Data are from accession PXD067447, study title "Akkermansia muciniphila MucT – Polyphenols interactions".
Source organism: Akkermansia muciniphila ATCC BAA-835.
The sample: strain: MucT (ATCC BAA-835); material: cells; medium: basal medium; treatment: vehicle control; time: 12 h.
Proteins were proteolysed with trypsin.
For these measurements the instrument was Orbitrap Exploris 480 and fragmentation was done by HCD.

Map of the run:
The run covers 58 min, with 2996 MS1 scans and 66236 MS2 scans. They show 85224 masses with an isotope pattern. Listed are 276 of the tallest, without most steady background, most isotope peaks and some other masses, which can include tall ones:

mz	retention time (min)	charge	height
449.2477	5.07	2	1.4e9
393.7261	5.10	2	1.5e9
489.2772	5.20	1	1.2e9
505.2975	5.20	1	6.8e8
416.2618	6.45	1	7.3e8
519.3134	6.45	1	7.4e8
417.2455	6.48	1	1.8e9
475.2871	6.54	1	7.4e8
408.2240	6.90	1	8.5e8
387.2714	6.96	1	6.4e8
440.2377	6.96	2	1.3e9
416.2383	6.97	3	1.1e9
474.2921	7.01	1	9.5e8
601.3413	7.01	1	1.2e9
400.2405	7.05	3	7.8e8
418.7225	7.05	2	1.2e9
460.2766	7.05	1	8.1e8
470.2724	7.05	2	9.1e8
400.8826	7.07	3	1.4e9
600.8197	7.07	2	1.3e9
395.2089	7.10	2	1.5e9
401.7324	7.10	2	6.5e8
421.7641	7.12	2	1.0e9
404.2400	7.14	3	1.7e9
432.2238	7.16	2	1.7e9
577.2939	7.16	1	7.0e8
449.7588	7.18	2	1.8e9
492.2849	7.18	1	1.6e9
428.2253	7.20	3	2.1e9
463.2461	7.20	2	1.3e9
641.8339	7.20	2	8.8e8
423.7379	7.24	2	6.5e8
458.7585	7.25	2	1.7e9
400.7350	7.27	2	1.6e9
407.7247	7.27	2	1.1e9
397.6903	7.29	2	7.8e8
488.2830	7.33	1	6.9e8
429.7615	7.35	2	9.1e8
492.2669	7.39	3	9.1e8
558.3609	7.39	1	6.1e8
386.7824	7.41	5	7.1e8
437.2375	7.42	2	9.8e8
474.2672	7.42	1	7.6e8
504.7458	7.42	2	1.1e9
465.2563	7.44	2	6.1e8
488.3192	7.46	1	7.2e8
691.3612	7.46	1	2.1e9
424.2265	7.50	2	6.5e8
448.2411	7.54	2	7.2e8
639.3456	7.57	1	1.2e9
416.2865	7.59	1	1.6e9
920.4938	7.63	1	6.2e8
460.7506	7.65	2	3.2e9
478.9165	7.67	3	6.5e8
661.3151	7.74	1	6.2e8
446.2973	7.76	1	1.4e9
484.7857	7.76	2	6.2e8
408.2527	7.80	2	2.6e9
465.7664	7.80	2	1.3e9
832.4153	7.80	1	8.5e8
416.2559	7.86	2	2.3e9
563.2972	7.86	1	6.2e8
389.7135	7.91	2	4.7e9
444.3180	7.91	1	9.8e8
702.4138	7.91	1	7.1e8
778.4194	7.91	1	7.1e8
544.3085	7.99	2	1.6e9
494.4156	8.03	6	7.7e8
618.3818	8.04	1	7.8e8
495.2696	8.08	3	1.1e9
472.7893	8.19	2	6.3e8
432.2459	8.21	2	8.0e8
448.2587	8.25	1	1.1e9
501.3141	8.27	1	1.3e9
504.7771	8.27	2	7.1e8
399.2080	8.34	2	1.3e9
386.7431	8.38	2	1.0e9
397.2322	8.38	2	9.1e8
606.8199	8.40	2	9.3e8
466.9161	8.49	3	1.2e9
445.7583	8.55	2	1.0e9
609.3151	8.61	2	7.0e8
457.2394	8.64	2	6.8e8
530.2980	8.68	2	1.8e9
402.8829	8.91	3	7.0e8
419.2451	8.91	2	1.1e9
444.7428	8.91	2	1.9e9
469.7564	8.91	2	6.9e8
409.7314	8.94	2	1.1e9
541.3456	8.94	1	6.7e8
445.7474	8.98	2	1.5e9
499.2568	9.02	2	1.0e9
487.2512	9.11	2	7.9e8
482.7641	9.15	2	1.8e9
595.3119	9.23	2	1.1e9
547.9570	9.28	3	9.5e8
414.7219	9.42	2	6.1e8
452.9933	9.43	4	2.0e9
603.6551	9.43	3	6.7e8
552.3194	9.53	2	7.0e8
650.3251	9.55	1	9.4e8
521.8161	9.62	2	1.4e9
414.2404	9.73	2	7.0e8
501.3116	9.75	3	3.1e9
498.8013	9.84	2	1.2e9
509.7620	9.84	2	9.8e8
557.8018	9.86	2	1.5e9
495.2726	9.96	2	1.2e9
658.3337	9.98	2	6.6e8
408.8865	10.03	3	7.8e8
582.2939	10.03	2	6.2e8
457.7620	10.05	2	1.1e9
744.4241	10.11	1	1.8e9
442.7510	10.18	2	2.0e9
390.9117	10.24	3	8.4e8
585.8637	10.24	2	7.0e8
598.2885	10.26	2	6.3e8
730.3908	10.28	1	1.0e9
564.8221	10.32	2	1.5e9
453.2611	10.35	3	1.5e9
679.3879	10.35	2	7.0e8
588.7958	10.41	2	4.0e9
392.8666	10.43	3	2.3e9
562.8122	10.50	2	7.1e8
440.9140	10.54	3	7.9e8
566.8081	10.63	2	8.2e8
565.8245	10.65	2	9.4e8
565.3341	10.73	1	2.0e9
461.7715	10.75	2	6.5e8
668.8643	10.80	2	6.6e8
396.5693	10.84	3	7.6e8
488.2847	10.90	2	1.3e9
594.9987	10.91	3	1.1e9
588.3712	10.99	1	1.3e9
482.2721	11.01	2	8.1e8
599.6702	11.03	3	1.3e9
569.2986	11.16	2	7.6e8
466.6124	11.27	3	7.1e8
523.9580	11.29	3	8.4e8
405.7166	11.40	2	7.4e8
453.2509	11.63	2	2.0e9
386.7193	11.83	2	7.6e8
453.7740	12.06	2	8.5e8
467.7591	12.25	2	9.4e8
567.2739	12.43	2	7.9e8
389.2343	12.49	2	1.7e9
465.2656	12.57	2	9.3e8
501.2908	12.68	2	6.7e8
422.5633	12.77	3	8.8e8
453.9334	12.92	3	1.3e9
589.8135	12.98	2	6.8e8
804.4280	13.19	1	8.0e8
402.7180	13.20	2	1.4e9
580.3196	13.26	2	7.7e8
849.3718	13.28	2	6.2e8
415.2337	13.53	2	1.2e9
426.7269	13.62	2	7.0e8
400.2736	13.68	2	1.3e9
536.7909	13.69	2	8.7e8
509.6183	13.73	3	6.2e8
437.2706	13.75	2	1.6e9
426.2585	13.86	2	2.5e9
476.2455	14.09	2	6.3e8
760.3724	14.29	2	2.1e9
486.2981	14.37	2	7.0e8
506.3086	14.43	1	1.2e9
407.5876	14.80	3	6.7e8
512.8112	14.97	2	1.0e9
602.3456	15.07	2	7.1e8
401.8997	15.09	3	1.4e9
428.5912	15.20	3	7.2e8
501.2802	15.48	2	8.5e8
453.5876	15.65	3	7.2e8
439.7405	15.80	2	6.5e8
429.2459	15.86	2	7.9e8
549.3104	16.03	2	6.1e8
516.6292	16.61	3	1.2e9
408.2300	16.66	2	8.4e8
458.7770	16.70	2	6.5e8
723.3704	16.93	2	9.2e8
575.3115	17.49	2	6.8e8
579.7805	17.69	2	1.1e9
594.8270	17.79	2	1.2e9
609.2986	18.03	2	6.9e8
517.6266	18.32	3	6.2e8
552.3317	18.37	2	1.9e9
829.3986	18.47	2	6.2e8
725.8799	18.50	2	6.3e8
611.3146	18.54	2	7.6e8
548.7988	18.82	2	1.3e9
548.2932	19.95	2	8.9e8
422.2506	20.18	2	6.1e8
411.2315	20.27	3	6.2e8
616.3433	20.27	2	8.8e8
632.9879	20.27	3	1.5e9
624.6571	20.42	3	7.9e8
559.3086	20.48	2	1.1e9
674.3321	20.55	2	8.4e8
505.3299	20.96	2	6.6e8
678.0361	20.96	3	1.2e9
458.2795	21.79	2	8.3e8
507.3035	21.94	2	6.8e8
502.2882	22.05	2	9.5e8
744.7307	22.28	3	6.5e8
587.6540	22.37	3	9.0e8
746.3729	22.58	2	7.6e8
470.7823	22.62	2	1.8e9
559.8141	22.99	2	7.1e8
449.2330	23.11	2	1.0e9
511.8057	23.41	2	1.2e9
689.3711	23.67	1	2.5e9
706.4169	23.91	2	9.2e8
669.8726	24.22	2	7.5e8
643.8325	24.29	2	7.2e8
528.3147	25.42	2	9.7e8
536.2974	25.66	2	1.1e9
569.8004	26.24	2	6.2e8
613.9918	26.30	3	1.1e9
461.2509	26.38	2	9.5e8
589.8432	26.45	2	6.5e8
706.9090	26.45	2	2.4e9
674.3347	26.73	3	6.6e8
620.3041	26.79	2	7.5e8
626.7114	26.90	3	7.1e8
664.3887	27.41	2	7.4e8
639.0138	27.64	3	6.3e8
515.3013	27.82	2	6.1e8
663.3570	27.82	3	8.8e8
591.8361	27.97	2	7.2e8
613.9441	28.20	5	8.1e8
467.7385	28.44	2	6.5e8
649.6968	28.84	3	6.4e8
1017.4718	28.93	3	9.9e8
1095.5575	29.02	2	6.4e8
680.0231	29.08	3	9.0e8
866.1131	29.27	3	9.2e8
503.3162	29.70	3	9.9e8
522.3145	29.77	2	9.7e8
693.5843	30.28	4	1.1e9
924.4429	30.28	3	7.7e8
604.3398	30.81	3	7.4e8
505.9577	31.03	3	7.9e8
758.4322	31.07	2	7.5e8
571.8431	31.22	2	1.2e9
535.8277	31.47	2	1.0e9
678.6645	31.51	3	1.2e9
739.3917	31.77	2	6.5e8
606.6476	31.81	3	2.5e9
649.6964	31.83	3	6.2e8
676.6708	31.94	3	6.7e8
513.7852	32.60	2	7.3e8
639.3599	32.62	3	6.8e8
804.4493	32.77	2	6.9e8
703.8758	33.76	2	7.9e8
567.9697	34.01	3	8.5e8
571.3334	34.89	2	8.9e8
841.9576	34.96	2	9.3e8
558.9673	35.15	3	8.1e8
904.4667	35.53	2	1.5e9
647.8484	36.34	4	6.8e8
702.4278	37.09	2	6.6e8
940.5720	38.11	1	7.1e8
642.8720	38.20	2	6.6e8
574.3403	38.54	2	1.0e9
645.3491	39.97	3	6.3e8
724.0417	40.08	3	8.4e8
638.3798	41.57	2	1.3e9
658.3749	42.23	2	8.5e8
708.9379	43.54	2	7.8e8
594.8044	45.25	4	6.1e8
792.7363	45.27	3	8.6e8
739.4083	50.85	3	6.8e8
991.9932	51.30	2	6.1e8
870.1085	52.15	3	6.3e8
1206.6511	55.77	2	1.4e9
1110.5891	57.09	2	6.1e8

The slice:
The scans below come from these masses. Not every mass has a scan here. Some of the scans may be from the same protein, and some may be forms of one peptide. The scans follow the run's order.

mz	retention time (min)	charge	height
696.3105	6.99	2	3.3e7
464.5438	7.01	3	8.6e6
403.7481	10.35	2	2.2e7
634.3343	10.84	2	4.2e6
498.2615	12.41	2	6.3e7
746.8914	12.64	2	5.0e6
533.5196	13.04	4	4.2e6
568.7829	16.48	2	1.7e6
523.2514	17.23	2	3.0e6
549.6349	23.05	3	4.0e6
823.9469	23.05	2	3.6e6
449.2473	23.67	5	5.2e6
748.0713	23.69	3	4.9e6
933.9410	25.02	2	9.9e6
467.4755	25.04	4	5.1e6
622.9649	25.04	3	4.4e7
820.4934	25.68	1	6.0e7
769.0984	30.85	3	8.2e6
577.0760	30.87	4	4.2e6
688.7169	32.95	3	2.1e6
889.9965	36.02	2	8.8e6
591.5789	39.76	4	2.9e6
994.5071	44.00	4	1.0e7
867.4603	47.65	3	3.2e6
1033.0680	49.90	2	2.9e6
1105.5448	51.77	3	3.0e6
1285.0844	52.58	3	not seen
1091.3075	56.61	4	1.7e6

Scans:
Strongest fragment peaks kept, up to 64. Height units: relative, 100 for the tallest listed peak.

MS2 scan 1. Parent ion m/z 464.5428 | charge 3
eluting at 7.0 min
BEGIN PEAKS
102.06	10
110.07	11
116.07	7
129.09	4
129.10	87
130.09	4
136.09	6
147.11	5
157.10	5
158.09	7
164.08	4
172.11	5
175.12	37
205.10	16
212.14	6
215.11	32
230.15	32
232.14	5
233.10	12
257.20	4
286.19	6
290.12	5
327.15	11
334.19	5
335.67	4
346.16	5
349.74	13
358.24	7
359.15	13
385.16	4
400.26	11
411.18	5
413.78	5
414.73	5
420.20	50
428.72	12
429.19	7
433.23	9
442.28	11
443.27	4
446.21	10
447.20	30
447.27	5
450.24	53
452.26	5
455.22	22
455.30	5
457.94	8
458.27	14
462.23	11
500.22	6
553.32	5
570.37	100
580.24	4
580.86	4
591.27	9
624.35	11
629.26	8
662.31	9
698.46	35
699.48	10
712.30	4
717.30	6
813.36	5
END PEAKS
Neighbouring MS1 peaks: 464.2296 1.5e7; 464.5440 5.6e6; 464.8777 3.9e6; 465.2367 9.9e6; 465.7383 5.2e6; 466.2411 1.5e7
Suggested sequence: RNDNETAEGTER - 90%
Peak annotations: imm E 102.06; y1-NH3 158.09; y1 175.12; y4 462.23; b4 500.22; y5 591.27; b5 629.26; y6 662.31; b6-H2O 712.30

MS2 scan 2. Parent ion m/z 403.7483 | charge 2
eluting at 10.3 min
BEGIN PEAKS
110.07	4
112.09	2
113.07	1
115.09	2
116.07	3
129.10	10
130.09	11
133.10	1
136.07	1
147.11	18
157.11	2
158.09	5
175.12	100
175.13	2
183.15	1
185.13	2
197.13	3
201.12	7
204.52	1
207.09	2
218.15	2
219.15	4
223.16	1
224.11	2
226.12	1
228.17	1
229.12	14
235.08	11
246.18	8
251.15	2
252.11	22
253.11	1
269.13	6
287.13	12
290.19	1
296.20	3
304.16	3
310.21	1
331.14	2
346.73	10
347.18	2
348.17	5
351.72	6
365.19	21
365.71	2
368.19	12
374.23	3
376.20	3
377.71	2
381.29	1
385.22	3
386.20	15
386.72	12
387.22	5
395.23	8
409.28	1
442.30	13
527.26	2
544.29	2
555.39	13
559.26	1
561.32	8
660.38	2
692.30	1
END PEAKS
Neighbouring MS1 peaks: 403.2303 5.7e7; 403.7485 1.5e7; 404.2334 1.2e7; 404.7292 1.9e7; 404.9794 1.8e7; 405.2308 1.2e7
Suggested sequence: NHLPVVK - 99%
Peak annotations: imm H 110.07; y1-H2O 129.10; y1-NH3 130.09; y1 147.11; a2 224.11; y2-H2O 228.17; b2-NH3 235.08; y2 246.18; b2 252.11; int(PVV) 296.20; int(LPV) 310.21; y6++ 346.73; b3-H2O 347.18; b3-NH3 348.17; b3 365.19; precursor-NH3++ 395.23; int(LPVV) 409.28; y4 442.30; b5-NH3 544.29; y5 555.39; b5 561.32; b6 660.38

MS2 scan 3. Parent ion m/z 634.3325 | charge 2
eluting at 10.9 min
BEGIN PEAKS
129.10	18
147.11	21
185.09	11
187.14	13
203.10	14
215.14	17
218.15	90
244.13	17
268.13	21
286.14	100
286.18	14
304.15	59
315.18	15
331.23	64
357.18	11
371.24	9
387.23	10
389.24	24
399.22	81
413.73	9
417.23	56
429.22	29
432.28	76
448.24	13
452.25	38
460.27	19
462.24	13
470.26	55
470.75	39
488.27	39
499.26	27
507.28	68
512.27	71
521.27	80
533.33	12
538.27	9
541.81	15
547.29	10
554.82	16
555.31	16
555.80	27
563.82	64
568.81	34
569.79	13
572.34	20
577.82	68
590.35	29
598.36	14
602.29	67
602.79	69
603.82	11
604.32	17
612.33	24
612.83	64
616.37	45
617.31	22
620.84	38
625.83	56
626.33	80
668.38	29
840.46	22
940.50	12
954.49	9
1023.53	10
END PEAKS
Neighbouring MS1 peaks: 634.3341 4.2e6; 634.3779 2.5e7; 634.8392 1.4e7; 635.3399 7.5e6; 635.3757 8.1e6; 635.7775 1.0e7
Suggested sequence: unidentified

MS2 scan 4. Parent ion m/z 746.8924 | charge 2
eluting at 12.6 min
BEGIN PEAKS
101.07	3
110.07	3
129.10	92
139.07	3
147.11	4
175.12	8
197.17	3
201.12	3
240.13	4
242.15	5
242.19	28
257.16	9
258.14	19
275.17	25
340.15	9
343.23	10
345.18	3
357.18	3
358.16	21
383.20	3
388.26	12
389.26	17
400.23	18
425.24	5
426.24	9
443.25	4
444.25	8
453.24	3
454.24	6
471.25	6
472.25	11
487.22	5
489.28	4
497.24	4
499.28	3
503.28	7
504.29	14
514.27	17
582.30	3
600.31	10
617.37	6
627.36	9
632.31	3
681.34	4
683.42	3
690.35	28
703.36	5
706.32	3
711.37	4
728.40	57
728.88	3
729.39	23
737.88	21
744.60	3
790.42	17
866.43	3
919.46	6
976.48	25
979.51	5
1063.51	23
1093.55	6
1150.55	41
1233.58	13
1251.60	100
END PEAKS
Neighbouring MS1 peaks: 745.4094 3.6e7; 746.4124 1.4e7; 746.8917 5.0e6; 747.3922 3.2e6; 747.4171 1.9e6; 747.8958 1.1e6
Suggested sequence: LKTSSGEYINPQR - 99%
Peak annotations: imm Q 101.07; y1 175.12; b2 242.19; b3 343.23; y3-NH3 383.20; y3 400.23; y4-NH3 497.24; y4 514.27; y5 627.36; y12-H2O++ 681.34; y12++ 690.35; b7 703.36; precursor-H2O++ 737.88; y6 790.42; b8 866.43; y7 919.46; y8 976.48; b9 979.51; y9 1063.51; b10 1093.55; y10 1150.55; y11-H2O 1233.58; y11 1251.60

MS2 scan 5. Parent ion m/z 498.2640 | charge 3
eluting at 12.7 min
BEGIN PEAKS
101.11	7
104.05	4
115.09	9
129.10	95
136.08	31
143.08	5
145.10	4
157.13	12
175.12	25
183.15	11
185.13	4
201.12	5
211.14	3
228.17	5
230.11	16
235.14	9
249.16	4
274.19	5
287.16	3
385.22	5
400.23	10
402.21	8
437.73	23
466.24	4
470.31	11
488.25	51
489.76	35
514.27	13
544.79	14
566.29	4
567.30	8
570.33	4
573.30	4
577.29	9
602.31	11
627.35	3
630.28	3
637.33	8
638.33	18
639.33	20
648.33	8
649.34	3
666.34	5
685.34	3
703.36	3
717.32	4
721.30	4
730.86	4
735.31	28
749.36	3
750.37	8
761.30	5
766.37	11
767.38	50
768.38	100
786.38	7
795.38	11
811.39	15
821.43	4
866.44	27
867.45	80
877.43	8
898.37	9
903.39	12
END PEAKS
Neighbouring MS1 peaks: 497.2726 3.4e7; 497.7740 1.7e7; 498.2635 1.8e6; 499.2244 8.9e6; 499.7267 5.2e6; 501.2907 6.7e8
Same neutral mass as scan 4, in a different charge state and at about the same time. Recurring here: that scan's b7, y1, y3, y4 and y5.
Suggested sequence: LKTSSGEYINPQR - 90%
Peak annotations: imm K 101.11; imm Y 136.08; y1 175.12; y3 400.23; y4 514.27; y5 627.35; b7-H2O 685.34; b7 703.36
Apparently also in the isolation window: AIYATETAR/2 at m/z 498.26, with b2 185.13; y5 577.29; y6 648.33; b7 750.37; y7 811.39

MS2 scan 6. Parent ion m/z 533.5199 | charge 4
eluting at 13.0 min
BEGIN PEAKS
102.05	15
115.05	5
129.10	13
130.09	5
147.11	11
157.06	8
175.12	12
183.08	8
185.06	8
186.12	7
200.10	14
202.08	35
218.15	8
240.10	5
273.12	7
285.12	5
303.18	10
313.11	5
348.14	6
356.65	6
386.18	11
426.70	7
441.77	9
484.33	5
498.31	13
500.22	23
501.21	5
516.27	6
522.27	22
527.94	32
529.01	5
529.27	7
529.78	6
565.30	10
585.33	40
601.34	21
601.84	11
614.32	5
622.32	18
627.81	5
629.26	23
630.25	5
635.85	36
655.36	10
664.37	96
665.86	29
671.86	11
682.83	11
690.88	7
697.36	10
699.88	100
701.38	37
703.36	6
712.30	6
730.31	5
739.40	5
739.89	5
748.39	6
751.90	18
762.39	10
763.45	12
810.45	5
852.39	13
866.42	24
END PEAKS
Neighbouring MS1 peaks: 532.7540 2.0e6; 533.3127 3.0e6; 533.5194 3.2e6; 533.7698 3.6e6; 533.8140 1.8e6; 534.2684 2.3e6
Suggested sequence: RNDNETAEGTERKPSWIK - 90%
Peak annotations: imm E 102.05; y1-H2O 129.10; y1-NH3 130.09; y1 147.11; b6-H2O++ 356.65; b3 386.18; b4 500.22; precursor-H2O++++ 529.01; precursor-H2O++++ 13C 529.27; b5 629.26; y11++ 665.86; y12++ 701.38; b6-H2O 712.30; b6 730.31; y13++ 751.90

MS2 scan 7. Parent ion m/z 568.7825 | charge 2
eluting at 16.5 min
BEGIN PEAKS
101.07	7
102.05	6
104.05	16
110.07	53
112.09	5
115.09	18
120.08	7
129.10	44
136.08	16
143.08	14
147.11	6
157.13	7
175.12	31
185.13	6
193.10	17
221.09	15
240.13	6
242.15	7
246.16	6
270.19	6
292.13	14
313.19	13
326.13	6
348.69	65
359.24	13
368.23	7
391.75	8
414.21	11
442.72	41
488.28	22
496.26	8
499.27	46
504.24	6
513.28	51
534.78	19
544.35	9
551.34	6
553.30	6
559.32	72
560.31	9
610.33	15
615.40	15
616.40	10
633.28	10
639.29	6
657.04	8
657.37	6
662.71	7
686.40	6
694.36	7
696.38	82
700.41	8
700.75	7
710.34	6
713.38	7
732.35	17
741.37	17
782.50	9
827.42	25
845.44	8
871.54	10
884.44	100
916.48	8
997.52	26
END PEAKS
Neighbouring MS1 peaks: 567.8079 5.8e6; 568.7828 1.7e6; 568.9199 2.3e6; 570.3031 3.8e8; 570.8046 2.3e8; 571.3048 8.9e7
Suggested sequence: GYALVENQDK - 90%
Peak annotations: imm Q 101.07; imm E 102.05; y1-H2O 129.10; imm Y 136.08; y1 147.11; a2 193.10; b2 221.09; b3 292.13; y7-H2O++ 414.21; y4 504.24; y5 633.28; y6 732.35; y7-H2O 827.42; y7 845.44; y8 916.48

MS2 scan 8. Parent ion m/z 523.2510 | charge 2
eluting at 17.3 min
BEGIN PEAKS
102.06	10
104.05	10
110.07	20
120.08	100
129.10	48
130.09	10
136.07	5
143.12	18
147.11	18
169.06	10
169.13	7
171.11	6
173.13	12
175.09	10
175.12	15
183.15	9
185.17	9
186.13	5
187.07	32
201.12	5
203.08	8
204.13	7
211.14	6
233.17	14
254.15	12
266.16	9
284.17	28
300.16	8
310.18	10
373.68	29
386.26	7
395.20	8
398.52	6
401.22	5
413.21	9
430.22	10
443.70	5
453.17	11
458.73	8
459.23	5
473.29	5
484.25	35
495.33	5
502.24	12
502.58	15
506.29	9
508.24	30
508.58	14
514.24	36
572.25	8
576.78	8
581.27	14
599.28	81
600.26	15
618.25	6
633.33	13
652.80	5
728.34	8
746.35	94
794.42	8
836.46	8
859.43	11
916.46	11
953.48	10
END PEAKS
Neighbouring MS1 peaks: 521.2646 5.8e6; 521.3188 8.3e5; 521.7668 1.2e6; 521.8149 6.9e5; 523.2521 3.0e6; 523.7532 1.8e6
Suggested sequence: EGLFDAEHK - 99%
Peak annotations: a1 102.06; imm H 110.07; imm F 120.08; y1-H2O 129.10; y1-NH3 130.09; int(GL-CO) 143.12; y1 147.11; b2-H2O 169.06; int(GL) 171.11; b2 187.07; y2-H2O 266.16; y2 284.17; b3 300.16; y6++ 373.68; y3-H2O 395.20; y3 413.21; y7++ 430.22; int(DAEH) 453.17; y8++ 458.73; y4 484.25; precursor-H2O++ 514.24; y5-H2O 581.27; y5 599.28; y6-H2O 728.34; y6 746.35; y7 859.43

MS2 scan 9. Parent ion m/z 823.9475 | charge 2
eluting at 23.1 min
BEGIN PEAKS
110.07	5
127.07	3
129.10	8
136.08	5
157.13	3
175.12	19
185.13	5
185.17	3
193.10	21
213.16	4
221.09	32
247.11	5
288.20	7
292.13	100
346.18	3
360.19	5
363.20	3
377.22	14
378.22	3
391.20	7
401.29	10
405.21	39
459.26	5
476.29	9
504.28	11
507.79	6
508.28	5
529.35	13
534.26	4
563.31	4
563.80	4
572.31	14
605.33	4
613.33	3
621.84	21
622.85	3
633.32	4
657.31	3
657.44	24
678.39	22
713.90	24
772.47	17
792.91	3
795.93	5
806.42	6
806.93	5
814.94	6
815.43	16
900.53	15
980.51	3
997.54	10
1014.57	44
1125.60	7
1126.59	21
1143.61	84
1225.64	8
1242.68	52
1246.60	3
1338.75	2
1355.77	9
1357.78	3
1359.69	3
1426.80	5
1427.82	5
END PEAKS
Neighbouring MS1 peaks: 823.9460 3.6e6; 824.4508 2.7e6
Compared with scan 7, the neutral mass is about 510.33 Da heavier. The peaks in common include scan 7's b2 and b3. Moved by the same mass: scan 7's y1 to 657.44 (y5 here), y4 to 1014.57 (y8 here), y5 to 1143.61 (y9 here), y6 to 1242.68 (y10 here), y7 to 1355.77 (y11 here).
Suggested sequence: GYALVENQDKQLIR - 99%
Peak annotations: imm Y 136.08; int(AL-CO) 157.13; y1 175.12; int(AL) 185.13; int(LV-CO) 185.17; a2 193.10; int(LV) 213.16; b2 221.09; y2 288.20; b3 292.13; a4 377.22; y3 401.29; b4 405.21; a5 476.29; b5 504.28; y8++ 507.79; y4 529.35; y9-H2O++ 563.31; y9-NH3++ 563.80; y9++ 572.31; a6 605.33; y10-NH3++ 613.33; y10++ 621.84; b6 633.32; y5 657.44; y11++ 678.39; y12++ 713.90; y6 772.47; precursor-H2O++ 814.94; precursor-NH3++ 815.43; y7 900.53; y8-NH3 997.54; y8 1014.57; y9-H2O 1125.60; y9-NH3 1126.59; y9 1143.61; y10-NH3 1225.64; y10 1242.68; b11 1246.60; y11 1355.77; b12 1359.69; y12 1426.80

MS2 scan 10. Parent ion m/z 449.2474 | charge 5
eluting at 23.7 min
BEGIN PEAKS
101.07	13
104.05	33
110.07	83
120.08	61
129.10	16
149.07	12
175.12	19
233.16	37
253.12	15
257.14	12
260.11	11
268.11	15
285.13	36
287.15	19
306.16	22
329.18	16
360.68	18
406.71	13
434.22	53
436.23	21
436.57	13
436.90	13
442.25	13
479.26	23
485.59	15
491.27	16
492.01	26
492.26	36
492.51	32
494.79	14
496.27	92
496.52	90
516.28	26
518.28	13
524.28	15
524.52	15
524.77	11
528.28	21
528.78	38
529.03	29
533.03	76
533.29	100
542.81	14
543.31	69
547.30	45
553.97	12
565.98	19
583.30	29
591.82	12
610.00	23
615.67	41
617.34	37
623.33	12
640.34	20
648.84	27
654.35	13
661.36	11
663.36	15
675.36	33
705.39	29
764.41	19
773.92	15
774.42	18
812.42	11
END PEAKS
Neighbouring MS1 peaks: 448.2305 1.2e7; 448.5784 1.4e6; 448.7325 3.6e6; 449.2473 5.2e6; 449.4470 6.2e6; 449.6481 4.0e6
Suggested sequence: IFHNALHINKLEHQLQMR - 99%
Peak annotations: imm Q 101.07; imm M 104.05; imm H 110.07; imm F 120.08; y1 175.12; a2 233.16; y2 306.16; y6++ 406.71; y3 434.22; int(HNAL) 436.23; y12+++ 516.28; y4 547.30; y13+++ 553.97; b14+++ 565.98; b5 583.30; y9++ 591.82; y15+++ 615.67; y10-NH3++ 640.34; y10++ 648.84; y16+++ 661.36; y5 675.36; y11++ 705.39; y12++ 773.92; y12++ 13C 774.42; y6 812.42

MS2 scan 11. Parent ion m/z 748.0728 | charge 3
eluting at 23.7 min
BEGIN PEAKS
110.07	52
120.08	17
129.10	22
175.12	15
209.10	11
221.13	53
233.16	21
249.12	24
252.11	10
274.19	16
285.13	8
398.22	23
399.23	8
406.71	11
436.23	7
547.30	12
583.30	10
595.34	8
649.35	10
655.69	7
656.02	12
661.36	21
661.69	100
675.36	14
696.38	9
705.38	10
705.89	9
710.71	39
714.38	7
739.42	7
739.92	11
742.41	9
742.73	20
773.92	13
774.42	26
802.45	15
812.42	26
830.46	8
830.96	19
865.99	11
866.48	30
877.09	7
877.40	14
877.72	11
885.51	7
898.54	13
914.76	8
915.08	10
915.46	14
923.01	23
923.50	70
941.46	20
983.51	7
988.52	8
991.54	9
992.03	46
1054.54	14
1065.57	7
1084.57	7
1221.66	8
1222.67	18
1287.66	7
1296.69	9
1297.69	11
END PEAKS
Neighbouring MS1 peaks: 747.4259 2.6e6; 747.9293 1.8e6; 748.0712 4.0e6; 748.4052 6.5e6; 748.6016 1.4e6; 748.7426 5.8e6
Same neutral mass as scan 10, at another charge and at about the same time. Shared peaks include scan 10's b5, y1, y4, y5, y6, y6++, y11++ and y12++.
Suggested sequence: IFHNALHINKLEHQLQMR - 99%
Peak annotations: imm H 110.07; imm F 120.08; y1 175.12; a2 233.16; b3 398.22; y6++ 406.71; int(HNAL) 436.23; y4 547.30; b5 583.30; y5 675.36; b6 696.38; y11++ 705.38; precursor-NH3+++ 742.41; y12++ 773.92; y6 812.42; y13++ 830.46; y14++ 865.99; y15++ 923.01; y7 941.46; y16++ 991.54; y8 1054.54; y10 1296.69; y10 13C 1297.69

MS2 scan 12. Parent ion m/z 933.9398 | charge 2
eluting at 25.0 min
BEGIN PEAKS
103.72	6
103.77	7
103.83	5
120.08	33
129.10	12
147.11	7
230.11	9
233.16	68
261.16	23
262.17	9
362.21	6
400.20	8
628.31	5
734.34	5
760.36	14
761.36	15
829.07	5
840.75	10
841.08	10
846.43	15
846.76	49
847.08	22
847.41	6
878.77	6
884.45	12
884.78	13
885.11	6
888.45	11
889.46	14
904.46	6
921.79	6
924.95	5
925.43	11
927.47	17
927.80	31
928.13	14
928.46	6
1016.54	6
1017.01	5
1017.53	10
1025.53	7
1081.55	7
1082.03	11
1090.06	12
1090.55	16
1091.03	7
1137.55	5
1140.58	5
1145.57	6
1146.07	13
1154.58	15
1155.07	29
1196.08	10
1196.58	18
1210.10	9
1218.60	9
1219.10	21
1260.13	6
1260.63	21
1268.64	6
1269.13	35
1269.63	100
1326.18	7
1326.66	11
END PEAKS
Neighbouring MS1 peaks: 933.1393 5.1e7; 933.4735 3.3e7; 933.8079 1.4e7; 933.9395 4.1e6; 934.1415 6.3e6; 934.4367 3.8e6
Suggested sequence: YVHPDDFARYEEVAR - 60%; else something unlisted - 40%
Peak annotations: imm F 120.08; b3 400.20; y10++ 628.31; y12++ 734.34; y7-H2O 904.46; precursor-H2O++ 924.95; precursor-NH3++ 925.43; y9 1140.58

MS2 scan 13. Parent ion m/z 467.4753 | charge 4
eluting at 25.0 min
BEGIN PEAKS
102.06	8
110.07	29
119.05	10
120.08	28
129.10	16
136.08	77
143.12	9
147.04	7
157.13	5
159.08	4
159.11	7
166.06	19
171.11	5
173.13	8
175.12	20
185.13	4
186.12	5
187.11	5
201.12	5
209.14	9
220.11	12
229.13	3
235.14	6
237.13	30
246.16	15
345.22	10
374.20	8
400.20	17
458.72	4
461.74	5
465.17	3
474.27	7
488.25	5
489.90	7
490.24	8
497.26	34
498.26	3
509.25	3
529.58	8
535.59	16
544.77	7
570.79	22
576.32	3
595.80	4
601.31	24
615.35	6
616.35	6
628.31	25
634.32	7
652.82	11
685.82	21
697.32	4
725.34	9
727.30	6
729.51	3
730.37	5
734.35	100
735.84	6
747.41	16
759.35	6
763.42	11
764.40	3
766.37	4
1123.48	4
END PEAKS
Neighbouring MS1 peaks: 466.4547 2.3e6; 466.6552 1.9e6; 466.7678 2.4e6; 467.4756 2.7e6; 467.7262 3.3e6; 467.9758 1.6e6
Suggested sequence: YVHPDDFARYEEVAR - 99%
Peak annotations: imm E 102.06; imm H 110.07; imm F 120.08; imm Y 136.08; int(VA-CO) 143.12; int(VA) 171.11; y1 175.12; int(VH-CO) 209.14; y2-NH3 229.13; a2 235.14; int(VH) 237.13; y2 246.16; y3 345.22; b3 400.20; y7++ 461.74; int(HPDD) 465.17; y4 474.27; y8-H2O++ 488.25; y12+++ 489.90; y12+++ 13C 490.24; y13+++ 535.59; y9++ 570.79; y10++ 628.31; y11++ 685.82; b11++ 697.32; y12-H2O++ 725.34; b6 727.30; y12++ 734.35; y6 766.37

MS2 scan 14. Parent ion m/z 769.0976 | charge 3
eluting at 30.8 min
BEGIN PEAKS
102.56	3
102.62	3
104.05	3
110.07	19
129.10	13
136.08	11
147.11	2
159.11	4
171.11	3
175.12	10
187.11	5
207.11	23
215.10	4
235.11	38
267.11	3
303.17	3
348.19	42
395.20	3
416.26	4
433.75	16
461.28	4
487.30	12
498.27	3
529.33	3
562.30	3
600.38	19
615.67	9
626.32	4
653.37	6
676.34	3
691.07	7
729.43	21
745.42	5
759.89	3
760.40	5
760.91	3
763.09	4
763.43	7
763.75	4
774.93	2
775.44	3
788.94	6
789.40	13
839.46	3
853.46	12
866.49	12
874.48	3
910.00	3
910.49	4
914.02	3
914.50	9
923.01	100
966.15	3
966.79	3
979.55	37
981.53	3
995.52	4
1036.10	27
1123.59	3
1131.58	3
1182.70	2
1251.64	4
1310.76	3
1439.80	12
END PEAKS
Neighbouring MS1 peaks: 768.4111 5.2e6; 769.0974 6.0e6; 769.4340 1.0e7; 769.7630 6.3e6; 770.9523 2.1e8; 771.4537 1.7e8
Suggested sequence: AYLLPIRVQGAGAEHEIAAAVR - 99%
Peak annotations: imm H 110.07; imm Y 136.08; int(AV) 171.11; y1 175.12; a2 207.11; b2 235.11; int(EH) 267.11; b3 348.19; y4 416.26; y8++ 433.75; b4 461.28; y5 487.30; y9++ 498.27; y11++ 562.30; y6 600.38; y13++ 626.32; y19+++ 653.37; y20+++ 691.07; y7 729.43; y21+++ 745.42; precursor-H2O+++ 763.09; precursor-NH3+++ 763.43; b15++ 788.94; b16++ 853.46; y8 866.49; y17++ 874.48; b17++ 910.00; y18-NH3++ 914.50; y18++ 923.01; y19++ 979.55; y9 995.52; y20++ 1036.10; y11 1123.59; b11 1182.70; y13 1251.64; b13 1310.76; b14 1439.80

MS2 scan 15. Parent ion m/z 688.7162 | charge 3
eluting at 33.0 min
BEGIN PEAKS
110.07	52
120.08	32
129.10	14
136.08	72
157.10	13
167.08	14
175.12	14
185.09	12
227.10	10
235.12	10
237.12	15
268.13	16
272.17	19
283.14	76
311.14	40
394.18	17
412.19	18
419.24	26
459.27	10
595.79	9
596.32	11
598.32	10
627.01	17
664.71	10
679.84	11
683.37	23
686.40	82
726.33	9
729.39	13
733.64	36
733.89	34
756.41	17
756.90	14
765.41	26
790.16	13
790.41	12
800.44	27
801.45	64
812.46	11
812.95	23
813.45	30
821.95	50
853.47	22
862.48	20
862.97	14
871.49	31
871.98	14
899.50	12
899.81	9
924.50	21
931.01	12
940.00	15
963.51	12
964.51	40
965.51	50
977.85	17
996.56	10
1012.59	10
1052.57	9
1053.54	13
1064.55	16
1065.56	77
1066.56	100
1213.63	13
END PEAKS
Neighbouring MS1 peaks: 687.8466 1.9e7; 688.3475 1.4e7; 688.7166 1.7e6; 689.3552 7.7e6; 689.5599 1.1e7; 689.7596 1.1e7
Suggested sequence: ERTQLLASLQAGLSHAAAAR - 90%
Peak annotations: imm H 110.07; y1 175.12; y5 459.27; y6 596.32; y7 683.37; b7 812.46; y9 853.47; b8 899.50; y10 924.50; b9 1012.59; y11 1052.57
Apparently also in the isolation window: YFTYNPAVFPR/2 at m/z 687.85, with y2 272.17; b2 311.14; b3 412.19; y3 419.24; y6 686.40; y7 800.44; y8 963.51; y9 1064.55

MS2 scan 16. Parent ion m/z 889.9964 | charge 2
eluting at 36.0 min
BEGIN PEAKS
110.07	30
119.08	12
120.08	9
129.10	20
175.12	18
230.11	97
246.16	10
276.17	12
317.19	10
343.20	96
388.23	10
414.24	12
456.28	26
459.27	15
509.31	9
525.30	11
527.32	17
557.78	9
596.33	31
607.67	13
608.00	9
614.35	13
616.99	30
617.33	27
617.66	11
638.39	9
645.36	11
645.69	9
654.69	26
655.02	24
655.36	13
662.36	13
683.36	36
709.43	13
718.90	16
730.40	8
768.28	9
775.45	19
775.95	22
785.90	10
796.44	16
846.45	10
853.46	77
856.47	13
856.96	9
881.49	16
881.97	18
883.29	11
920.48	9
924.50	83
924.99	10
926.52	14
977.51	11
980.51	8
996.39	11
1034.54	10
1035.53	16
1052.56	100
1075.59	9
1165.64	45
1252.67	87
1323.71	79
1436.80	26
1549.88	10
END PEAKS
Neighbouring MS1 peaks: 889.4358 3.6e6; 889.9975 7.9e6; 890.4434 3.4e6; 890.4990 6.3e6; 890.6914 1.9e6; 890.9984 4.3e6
Compared with scan 15, the neutral mass is about 285.15 Da lighter. Shared peaks include that scan's y1, y5, y6, y7, y9, y10 and y11. Moved by the same mass: scan 15's b7 to 527.32 (b5 here), b8 to 614.35 (b6 here).
Suggested sequence: TQLLASLQAGLSHAAAAR - 99%
Peak annotations: imm H 110.07; y1 175.12; b2 230.11; y2 246.16; y3 317.19; b3 343.20; y4 388.23; b4 456.28; y5 459.27; b5-H2O 509.31; b5 527.32; y6 596.33; b6 614.35; y14++ 662.36; y7 683.36; b7-H2O 709.43; y15++ 718.90; y16++ 775.45; y16++ 13C 775.95; y8 796.44; y9 853.46; precursor-NH3++ 881.49; y10 924.50; y11-NH3 1035.53; y11 1052.56; y12 1165.64; y13 1252.67; y14 1323.71; y15 1436.80; y16 1549.88

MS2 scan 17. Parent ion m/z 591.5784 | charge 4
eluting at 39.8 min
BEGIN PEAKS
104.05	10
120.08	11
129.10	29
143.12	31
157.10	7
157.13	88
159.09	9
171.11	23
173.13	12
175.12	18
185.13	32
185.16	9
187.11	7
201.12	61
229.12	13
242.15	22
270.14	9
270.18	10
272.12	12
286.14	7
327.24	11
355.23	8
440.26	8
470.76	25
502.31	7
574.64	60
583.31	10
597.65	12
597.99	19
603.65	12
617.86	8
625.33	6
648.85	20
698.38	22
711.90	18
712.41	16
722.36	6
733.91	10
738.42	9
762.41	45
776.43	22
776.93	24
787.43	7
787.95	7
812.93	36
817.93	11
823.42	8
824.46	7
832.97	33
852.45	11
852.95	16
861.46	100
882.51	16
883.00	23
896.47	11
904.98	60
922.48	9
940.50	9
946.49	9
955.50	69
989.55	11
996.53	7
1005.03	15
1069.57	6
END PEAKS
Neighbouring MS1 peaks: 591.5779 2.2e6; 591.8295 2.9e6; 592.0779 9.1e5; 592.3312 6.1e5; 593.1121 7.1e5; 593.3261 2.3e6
Suggested sequence: AIGIVTSPTGAVIQDMRHVLER - 99%
Peak annotations: imm M 104.05; int(IG-CO) 143.12; a2 157.13; int(IG) 171.11; int(VT-CO) 173.13; y1 175.12; b2 185.13; int(VT) 201.12; b3 242.15; int(GIV) 270.18; int(TSP) 286.14; a4 327.24; b4 355.23; y7++ 470.76; y15+++ 574.64; y16+++ 603.65; y10++ 648.85; y11++ 698.38; y13++ 762.41; y14++ 812.93; y15-H2O++ 852.45; y15-NH3++ 852.95; y15++ 861.46; y16++ 904.98; y17-H2O++ 946.49; y17++ 955.50; y18++ 1005.03

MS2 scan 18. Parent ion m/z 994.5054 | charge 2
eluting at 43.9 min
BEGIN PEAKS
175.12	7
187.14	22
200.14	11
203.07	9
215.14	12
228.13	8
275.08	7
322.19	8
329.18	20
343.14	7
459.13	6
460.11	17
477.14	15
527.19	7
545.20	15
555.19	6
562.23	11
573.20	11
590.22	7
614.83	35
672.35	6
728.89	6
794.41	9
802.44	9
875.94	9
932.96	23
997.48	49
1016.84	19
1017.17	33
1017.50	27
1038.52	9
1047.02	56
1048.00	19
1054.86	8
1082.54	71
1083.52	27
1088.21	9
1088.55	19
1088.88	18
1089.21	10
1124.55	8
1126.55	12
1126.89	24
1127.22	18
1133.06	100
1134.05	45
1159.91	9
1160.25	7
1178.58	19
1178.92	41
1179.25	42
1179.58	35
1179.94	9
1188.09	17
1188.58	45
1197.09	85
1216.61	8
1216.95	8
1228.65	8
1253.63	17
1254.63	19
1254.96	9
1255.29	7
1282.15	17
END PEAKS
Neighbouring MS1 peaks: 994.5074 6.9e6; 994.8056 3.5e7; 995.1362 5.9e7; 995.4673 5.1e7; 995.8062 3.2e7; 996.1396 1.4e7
Suggested sequence: no reliable match

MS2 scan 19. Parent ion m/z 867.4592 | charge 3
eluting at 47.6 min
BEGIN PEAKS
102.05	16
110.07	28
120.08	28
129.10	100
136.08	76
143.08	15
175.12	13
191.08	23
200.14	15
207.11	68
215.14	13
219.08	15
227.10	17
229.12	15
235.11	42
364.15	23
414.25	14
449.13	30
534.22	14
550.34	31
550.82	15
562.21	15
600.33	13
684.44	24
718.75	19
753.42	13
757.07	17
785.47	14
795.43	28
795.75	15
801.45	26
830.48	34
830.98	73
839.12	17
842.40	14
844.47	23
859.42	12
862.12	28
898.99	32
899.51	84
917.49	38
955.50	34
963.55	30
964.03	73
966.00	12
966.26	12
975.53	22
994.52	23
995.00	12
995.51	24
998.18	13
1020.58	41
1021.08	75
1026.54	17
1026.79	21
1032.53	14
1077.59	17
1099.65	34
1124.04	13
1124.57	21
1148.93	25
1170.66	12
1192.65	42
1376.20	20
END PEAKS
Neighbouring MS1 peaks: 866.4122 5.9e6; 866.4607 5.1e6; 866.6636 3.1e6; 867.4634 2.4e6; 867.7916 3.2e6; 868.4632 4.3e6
Suggested sequence: SMDDLLEHGVTVLTLGQYLRPSR - 90%
Peak annotations: imm E 102.05; imm H 110.07; imm Y 136.08; y1 175.12; a2 191.08; b2 219.08; b4 449.13; a5 534.22; b5 562.21; y15++ 830.48; y16++ 898.99; y17++ 963.55

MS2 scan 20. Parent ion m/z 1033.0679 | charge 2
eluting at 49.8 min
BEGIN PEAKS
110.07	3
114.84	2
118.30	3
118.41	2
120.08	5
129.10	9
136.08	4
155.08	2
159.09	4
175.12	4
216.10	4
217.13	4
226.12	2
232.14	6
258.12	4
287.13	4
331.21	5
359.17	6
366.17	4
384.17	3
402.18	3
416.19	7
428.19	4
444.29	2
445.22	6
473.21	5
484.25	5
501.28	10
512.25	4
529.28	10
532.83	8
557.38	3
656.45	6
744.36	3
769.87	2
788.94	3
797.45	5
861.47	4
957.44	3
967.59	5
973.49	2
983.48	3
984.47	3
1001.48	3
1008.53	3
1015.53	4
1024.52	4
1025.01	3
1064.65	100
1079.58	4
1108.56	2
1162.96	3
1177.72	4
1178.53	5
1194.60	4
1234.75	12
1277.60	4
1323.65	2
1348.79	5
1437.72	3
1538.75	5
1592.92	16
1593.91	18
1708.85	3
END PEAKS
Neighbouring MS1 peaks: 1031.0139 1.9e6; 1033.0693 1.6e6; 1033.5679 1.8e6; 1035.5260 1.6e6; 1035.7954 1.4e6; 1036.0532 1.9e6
Suggested sequence: AWSGAPFNGLPPVDVLIVGR - 99%
Peak annotations: imm F 120.08; imm W 159.09; y1 175.12; int(SGA) 216.10; int(GAP) 226.12; y2 232.14; b2 258.12; y3 331.21; int(PFN) 359.17; b4-H2O 384.17; b4 402.18; int(PFNG) 416.19; y4 444.29; a5 445.22; b5 473.21; int(PFNGL) 529.28; y10++ 532.83; y5 557.38; y6 656.45; y9 967.59; a10 973.49; b10 1001.48; y10 1064.65; y11 1177.72; y12 1234.75; y13 1348.79; y15 1592.92; y15 13C 1593.91

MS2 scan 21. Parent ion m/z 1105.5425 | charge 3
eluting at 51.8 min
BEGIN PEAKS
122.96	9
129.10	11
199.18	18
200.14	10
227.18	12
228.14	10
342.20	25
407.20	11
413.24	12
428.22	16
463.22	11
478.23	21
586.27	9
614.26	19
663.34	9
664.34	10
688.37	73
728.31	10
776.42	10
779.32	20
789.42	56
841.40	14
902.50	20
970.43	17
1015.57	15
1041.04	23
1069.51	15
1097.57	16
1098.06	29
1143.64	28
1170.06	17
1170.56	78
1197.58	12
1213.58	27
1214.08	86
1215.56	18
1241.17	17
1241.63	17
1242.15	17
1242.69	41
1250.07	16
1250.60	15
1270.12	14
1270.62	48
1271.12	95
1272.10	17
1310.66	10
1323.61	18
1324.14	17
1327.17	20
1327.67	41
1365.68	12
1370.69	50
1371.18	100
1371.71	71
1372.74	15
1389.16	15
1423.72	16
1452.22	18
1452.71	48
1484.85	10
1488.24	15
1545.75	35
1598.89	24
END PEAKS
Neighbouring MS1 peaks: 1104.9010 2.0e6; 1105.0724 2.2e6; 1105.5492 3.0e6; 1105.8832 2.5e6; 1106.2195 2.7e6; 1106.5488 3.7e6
Suggested sequence: LLDAYSLLSPYSQRLDDMEETLQNAATTR - 90%
Peak annotations: a2 199.18; b2 227.18; b3 342.20; b4 413.24; b6 663.34; b7 776.42; y20++ 1170.06; b20++ 1170.56; y21++ 1213.58; y22++ 1270.12

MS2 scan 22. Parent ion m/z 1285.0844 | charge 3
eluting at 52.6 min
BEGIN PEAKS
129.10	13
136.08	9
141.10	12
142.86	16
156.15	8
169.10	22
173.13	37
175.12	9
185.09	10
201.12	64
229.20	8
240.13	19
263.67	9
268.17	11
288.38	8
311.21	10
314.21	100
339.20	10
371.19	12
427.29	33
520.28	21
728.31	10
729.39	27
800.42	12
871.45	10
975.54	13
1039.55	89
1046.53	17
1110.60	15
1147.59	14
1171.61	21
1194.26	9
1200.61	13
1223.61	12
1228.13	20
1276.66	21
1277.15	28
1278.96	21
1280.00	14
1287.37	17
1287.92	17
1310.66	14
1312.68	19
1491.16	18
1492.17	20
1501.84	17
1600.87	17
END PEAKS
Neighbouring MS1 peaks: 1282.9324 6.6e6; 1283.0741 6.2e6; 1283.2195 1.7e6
Suggested sequence: not identified

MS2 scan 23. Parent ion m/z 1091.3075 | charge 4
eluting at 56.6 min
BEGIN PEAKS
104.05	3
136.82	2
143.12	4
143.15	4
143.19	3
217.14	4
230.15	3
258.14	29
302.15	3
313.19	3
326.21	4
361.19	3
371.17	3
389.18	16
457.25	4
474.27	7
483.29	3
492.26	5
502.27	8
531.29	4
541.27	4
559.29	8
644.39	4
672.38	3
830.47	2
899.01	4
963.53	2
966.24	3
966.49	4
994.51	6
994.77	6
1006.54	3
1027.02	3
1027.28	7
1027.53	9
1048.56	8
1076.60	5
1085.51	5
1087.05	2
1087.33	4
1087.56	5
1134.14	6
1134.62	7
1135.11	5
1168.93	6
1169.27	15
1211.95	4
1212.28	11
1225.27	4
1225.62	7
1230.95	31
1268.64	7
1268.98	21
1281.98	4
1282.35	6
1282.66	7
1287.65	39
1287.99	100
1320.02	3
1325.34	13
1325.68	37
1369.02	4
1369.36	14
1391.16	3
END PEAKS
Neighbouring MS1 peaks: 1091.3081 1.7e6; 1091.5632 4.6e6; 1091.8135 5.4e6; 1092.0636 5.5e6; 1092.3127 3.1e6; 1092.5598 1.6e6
Against scan 19, the neutral mass is about 1761.85 Da heavier. The peaks in common include that scan's y15++, y16++ and y17++.
Suggested sequence: SGIMLGLGETEEELFRSMDDLLEHGVTVLTLGQYLRPSR - 90%
Peak annotations: imm M 104.05; a3 230.15; b3 258.14; int(GIM) 302.15; a4 361.19; b4-H2O 371.17; b4 389.18; a5 474.27; b5 502.27; a6 531.29; b6-H2O 541.27; b6 559.29; b7 672.38; y15++ 830.47; y16++ 899.01; y17++ 963.53; y19++ 1076.60; precursor-NH3++++ 1087.05; y20++ 1134.14; y30+++ 1168.93; y30+++ 13C 1169.27; y31+++ 1211.95; y31+++ 13C 1212.28; y32+++ 1230.95; y33+++ 1268.64; y33+++ 13C 1268.98; y34+++ 1287.65; y34+++ 13C 1287.99; y35+++ 1325.34; y35+++ 13C 1325.68; y36+++ 1369.02; y36+++ 13C 1369.36

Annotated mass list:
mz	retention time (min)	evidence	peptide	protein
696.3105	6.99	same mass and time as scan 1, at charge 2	RNDNETAEGTER	lipA
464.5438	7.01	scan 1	RNDNETAEGTER	lipA
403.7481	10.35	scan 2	NHLPVVK	lipA
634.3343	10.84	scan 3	no label	-
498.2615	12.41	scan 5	LKTSSGEYINPQR	rlpA
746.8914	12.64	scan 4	LKTSSGEYINPQR	rlpA
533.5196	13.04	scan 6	RNDNETAEGTERKPSWIK	lipA
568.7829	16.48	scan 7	GYALVENQDK	xseA
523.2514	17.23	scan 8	EGLFDAEHK	xseA
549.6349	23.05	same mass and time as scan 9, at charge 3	GYALVENQDKQLIR	xseA
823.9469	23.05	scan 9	GYALVENQDKQLIR	xseA
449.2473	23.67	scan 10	IFHNALHINKLEHQLQMR	xseA
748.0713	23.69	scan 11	IFHNALHINKLEHQLQMR	xseA
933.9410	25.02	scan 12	YVHPDDFARYEEVAR (uncertain)	lipA, if the peptide is right
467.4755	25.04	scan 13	YVHPDDFARYEEVAR	lipA
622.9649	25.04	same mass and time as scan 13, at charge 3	YVHPDDFARYEEVAR	lipA
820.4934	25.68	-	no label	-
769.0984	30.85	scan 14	AYLLPIRVQGAGAEHEIAAAVR	xseA
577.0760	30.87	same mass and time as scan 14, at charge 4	AYLLPIRVQGAGAEHEIAAAVR	xseA
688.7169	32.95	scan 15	ERTQLLASLQAGLSHAAAAR	xseA
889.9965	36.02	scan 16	TQLLASLQAGLSHAAAAR	xseA
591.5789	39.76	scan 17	AIGIVTSPTGAVIQDMRHVLER	xseA
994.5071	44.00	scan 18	no label	-
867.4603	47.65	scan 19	SMDDLLEHGVTVLTLGQYLRPSR	lipA
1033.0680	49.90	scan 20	AWSGAPFNGLPPVDVLIVGR	xseA
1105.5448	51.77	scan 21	LLDAYSLLSPYSQRLDDMEETLQNAATTR	xseA
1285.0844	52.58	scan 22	no label	-
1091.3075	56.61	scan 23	SGIMLGLGETEEELFRSMDDLLEHGVTVLTLGQYLRPSR	lipA

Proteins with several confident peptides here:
- Scans 1, 2, 6, 13, 19 and 23: 6 peptides of Lipoyl synthase (lipA, B2UR33). These scans cover residues 4-21 and 210-270 of its 312 residues. Scan 12 may belong here too.
- Scans 7, 8, 9, 10, 11, 14, 15, 16, 17, 20 and 21: 10 peptides of Exodeoxyribonuclease 7 large subunit (xseA, B2UMI1). These scans cover residues 128-136, 145-166, 173-214, 313-359, 367-386 and 413-426 of its 454 residues.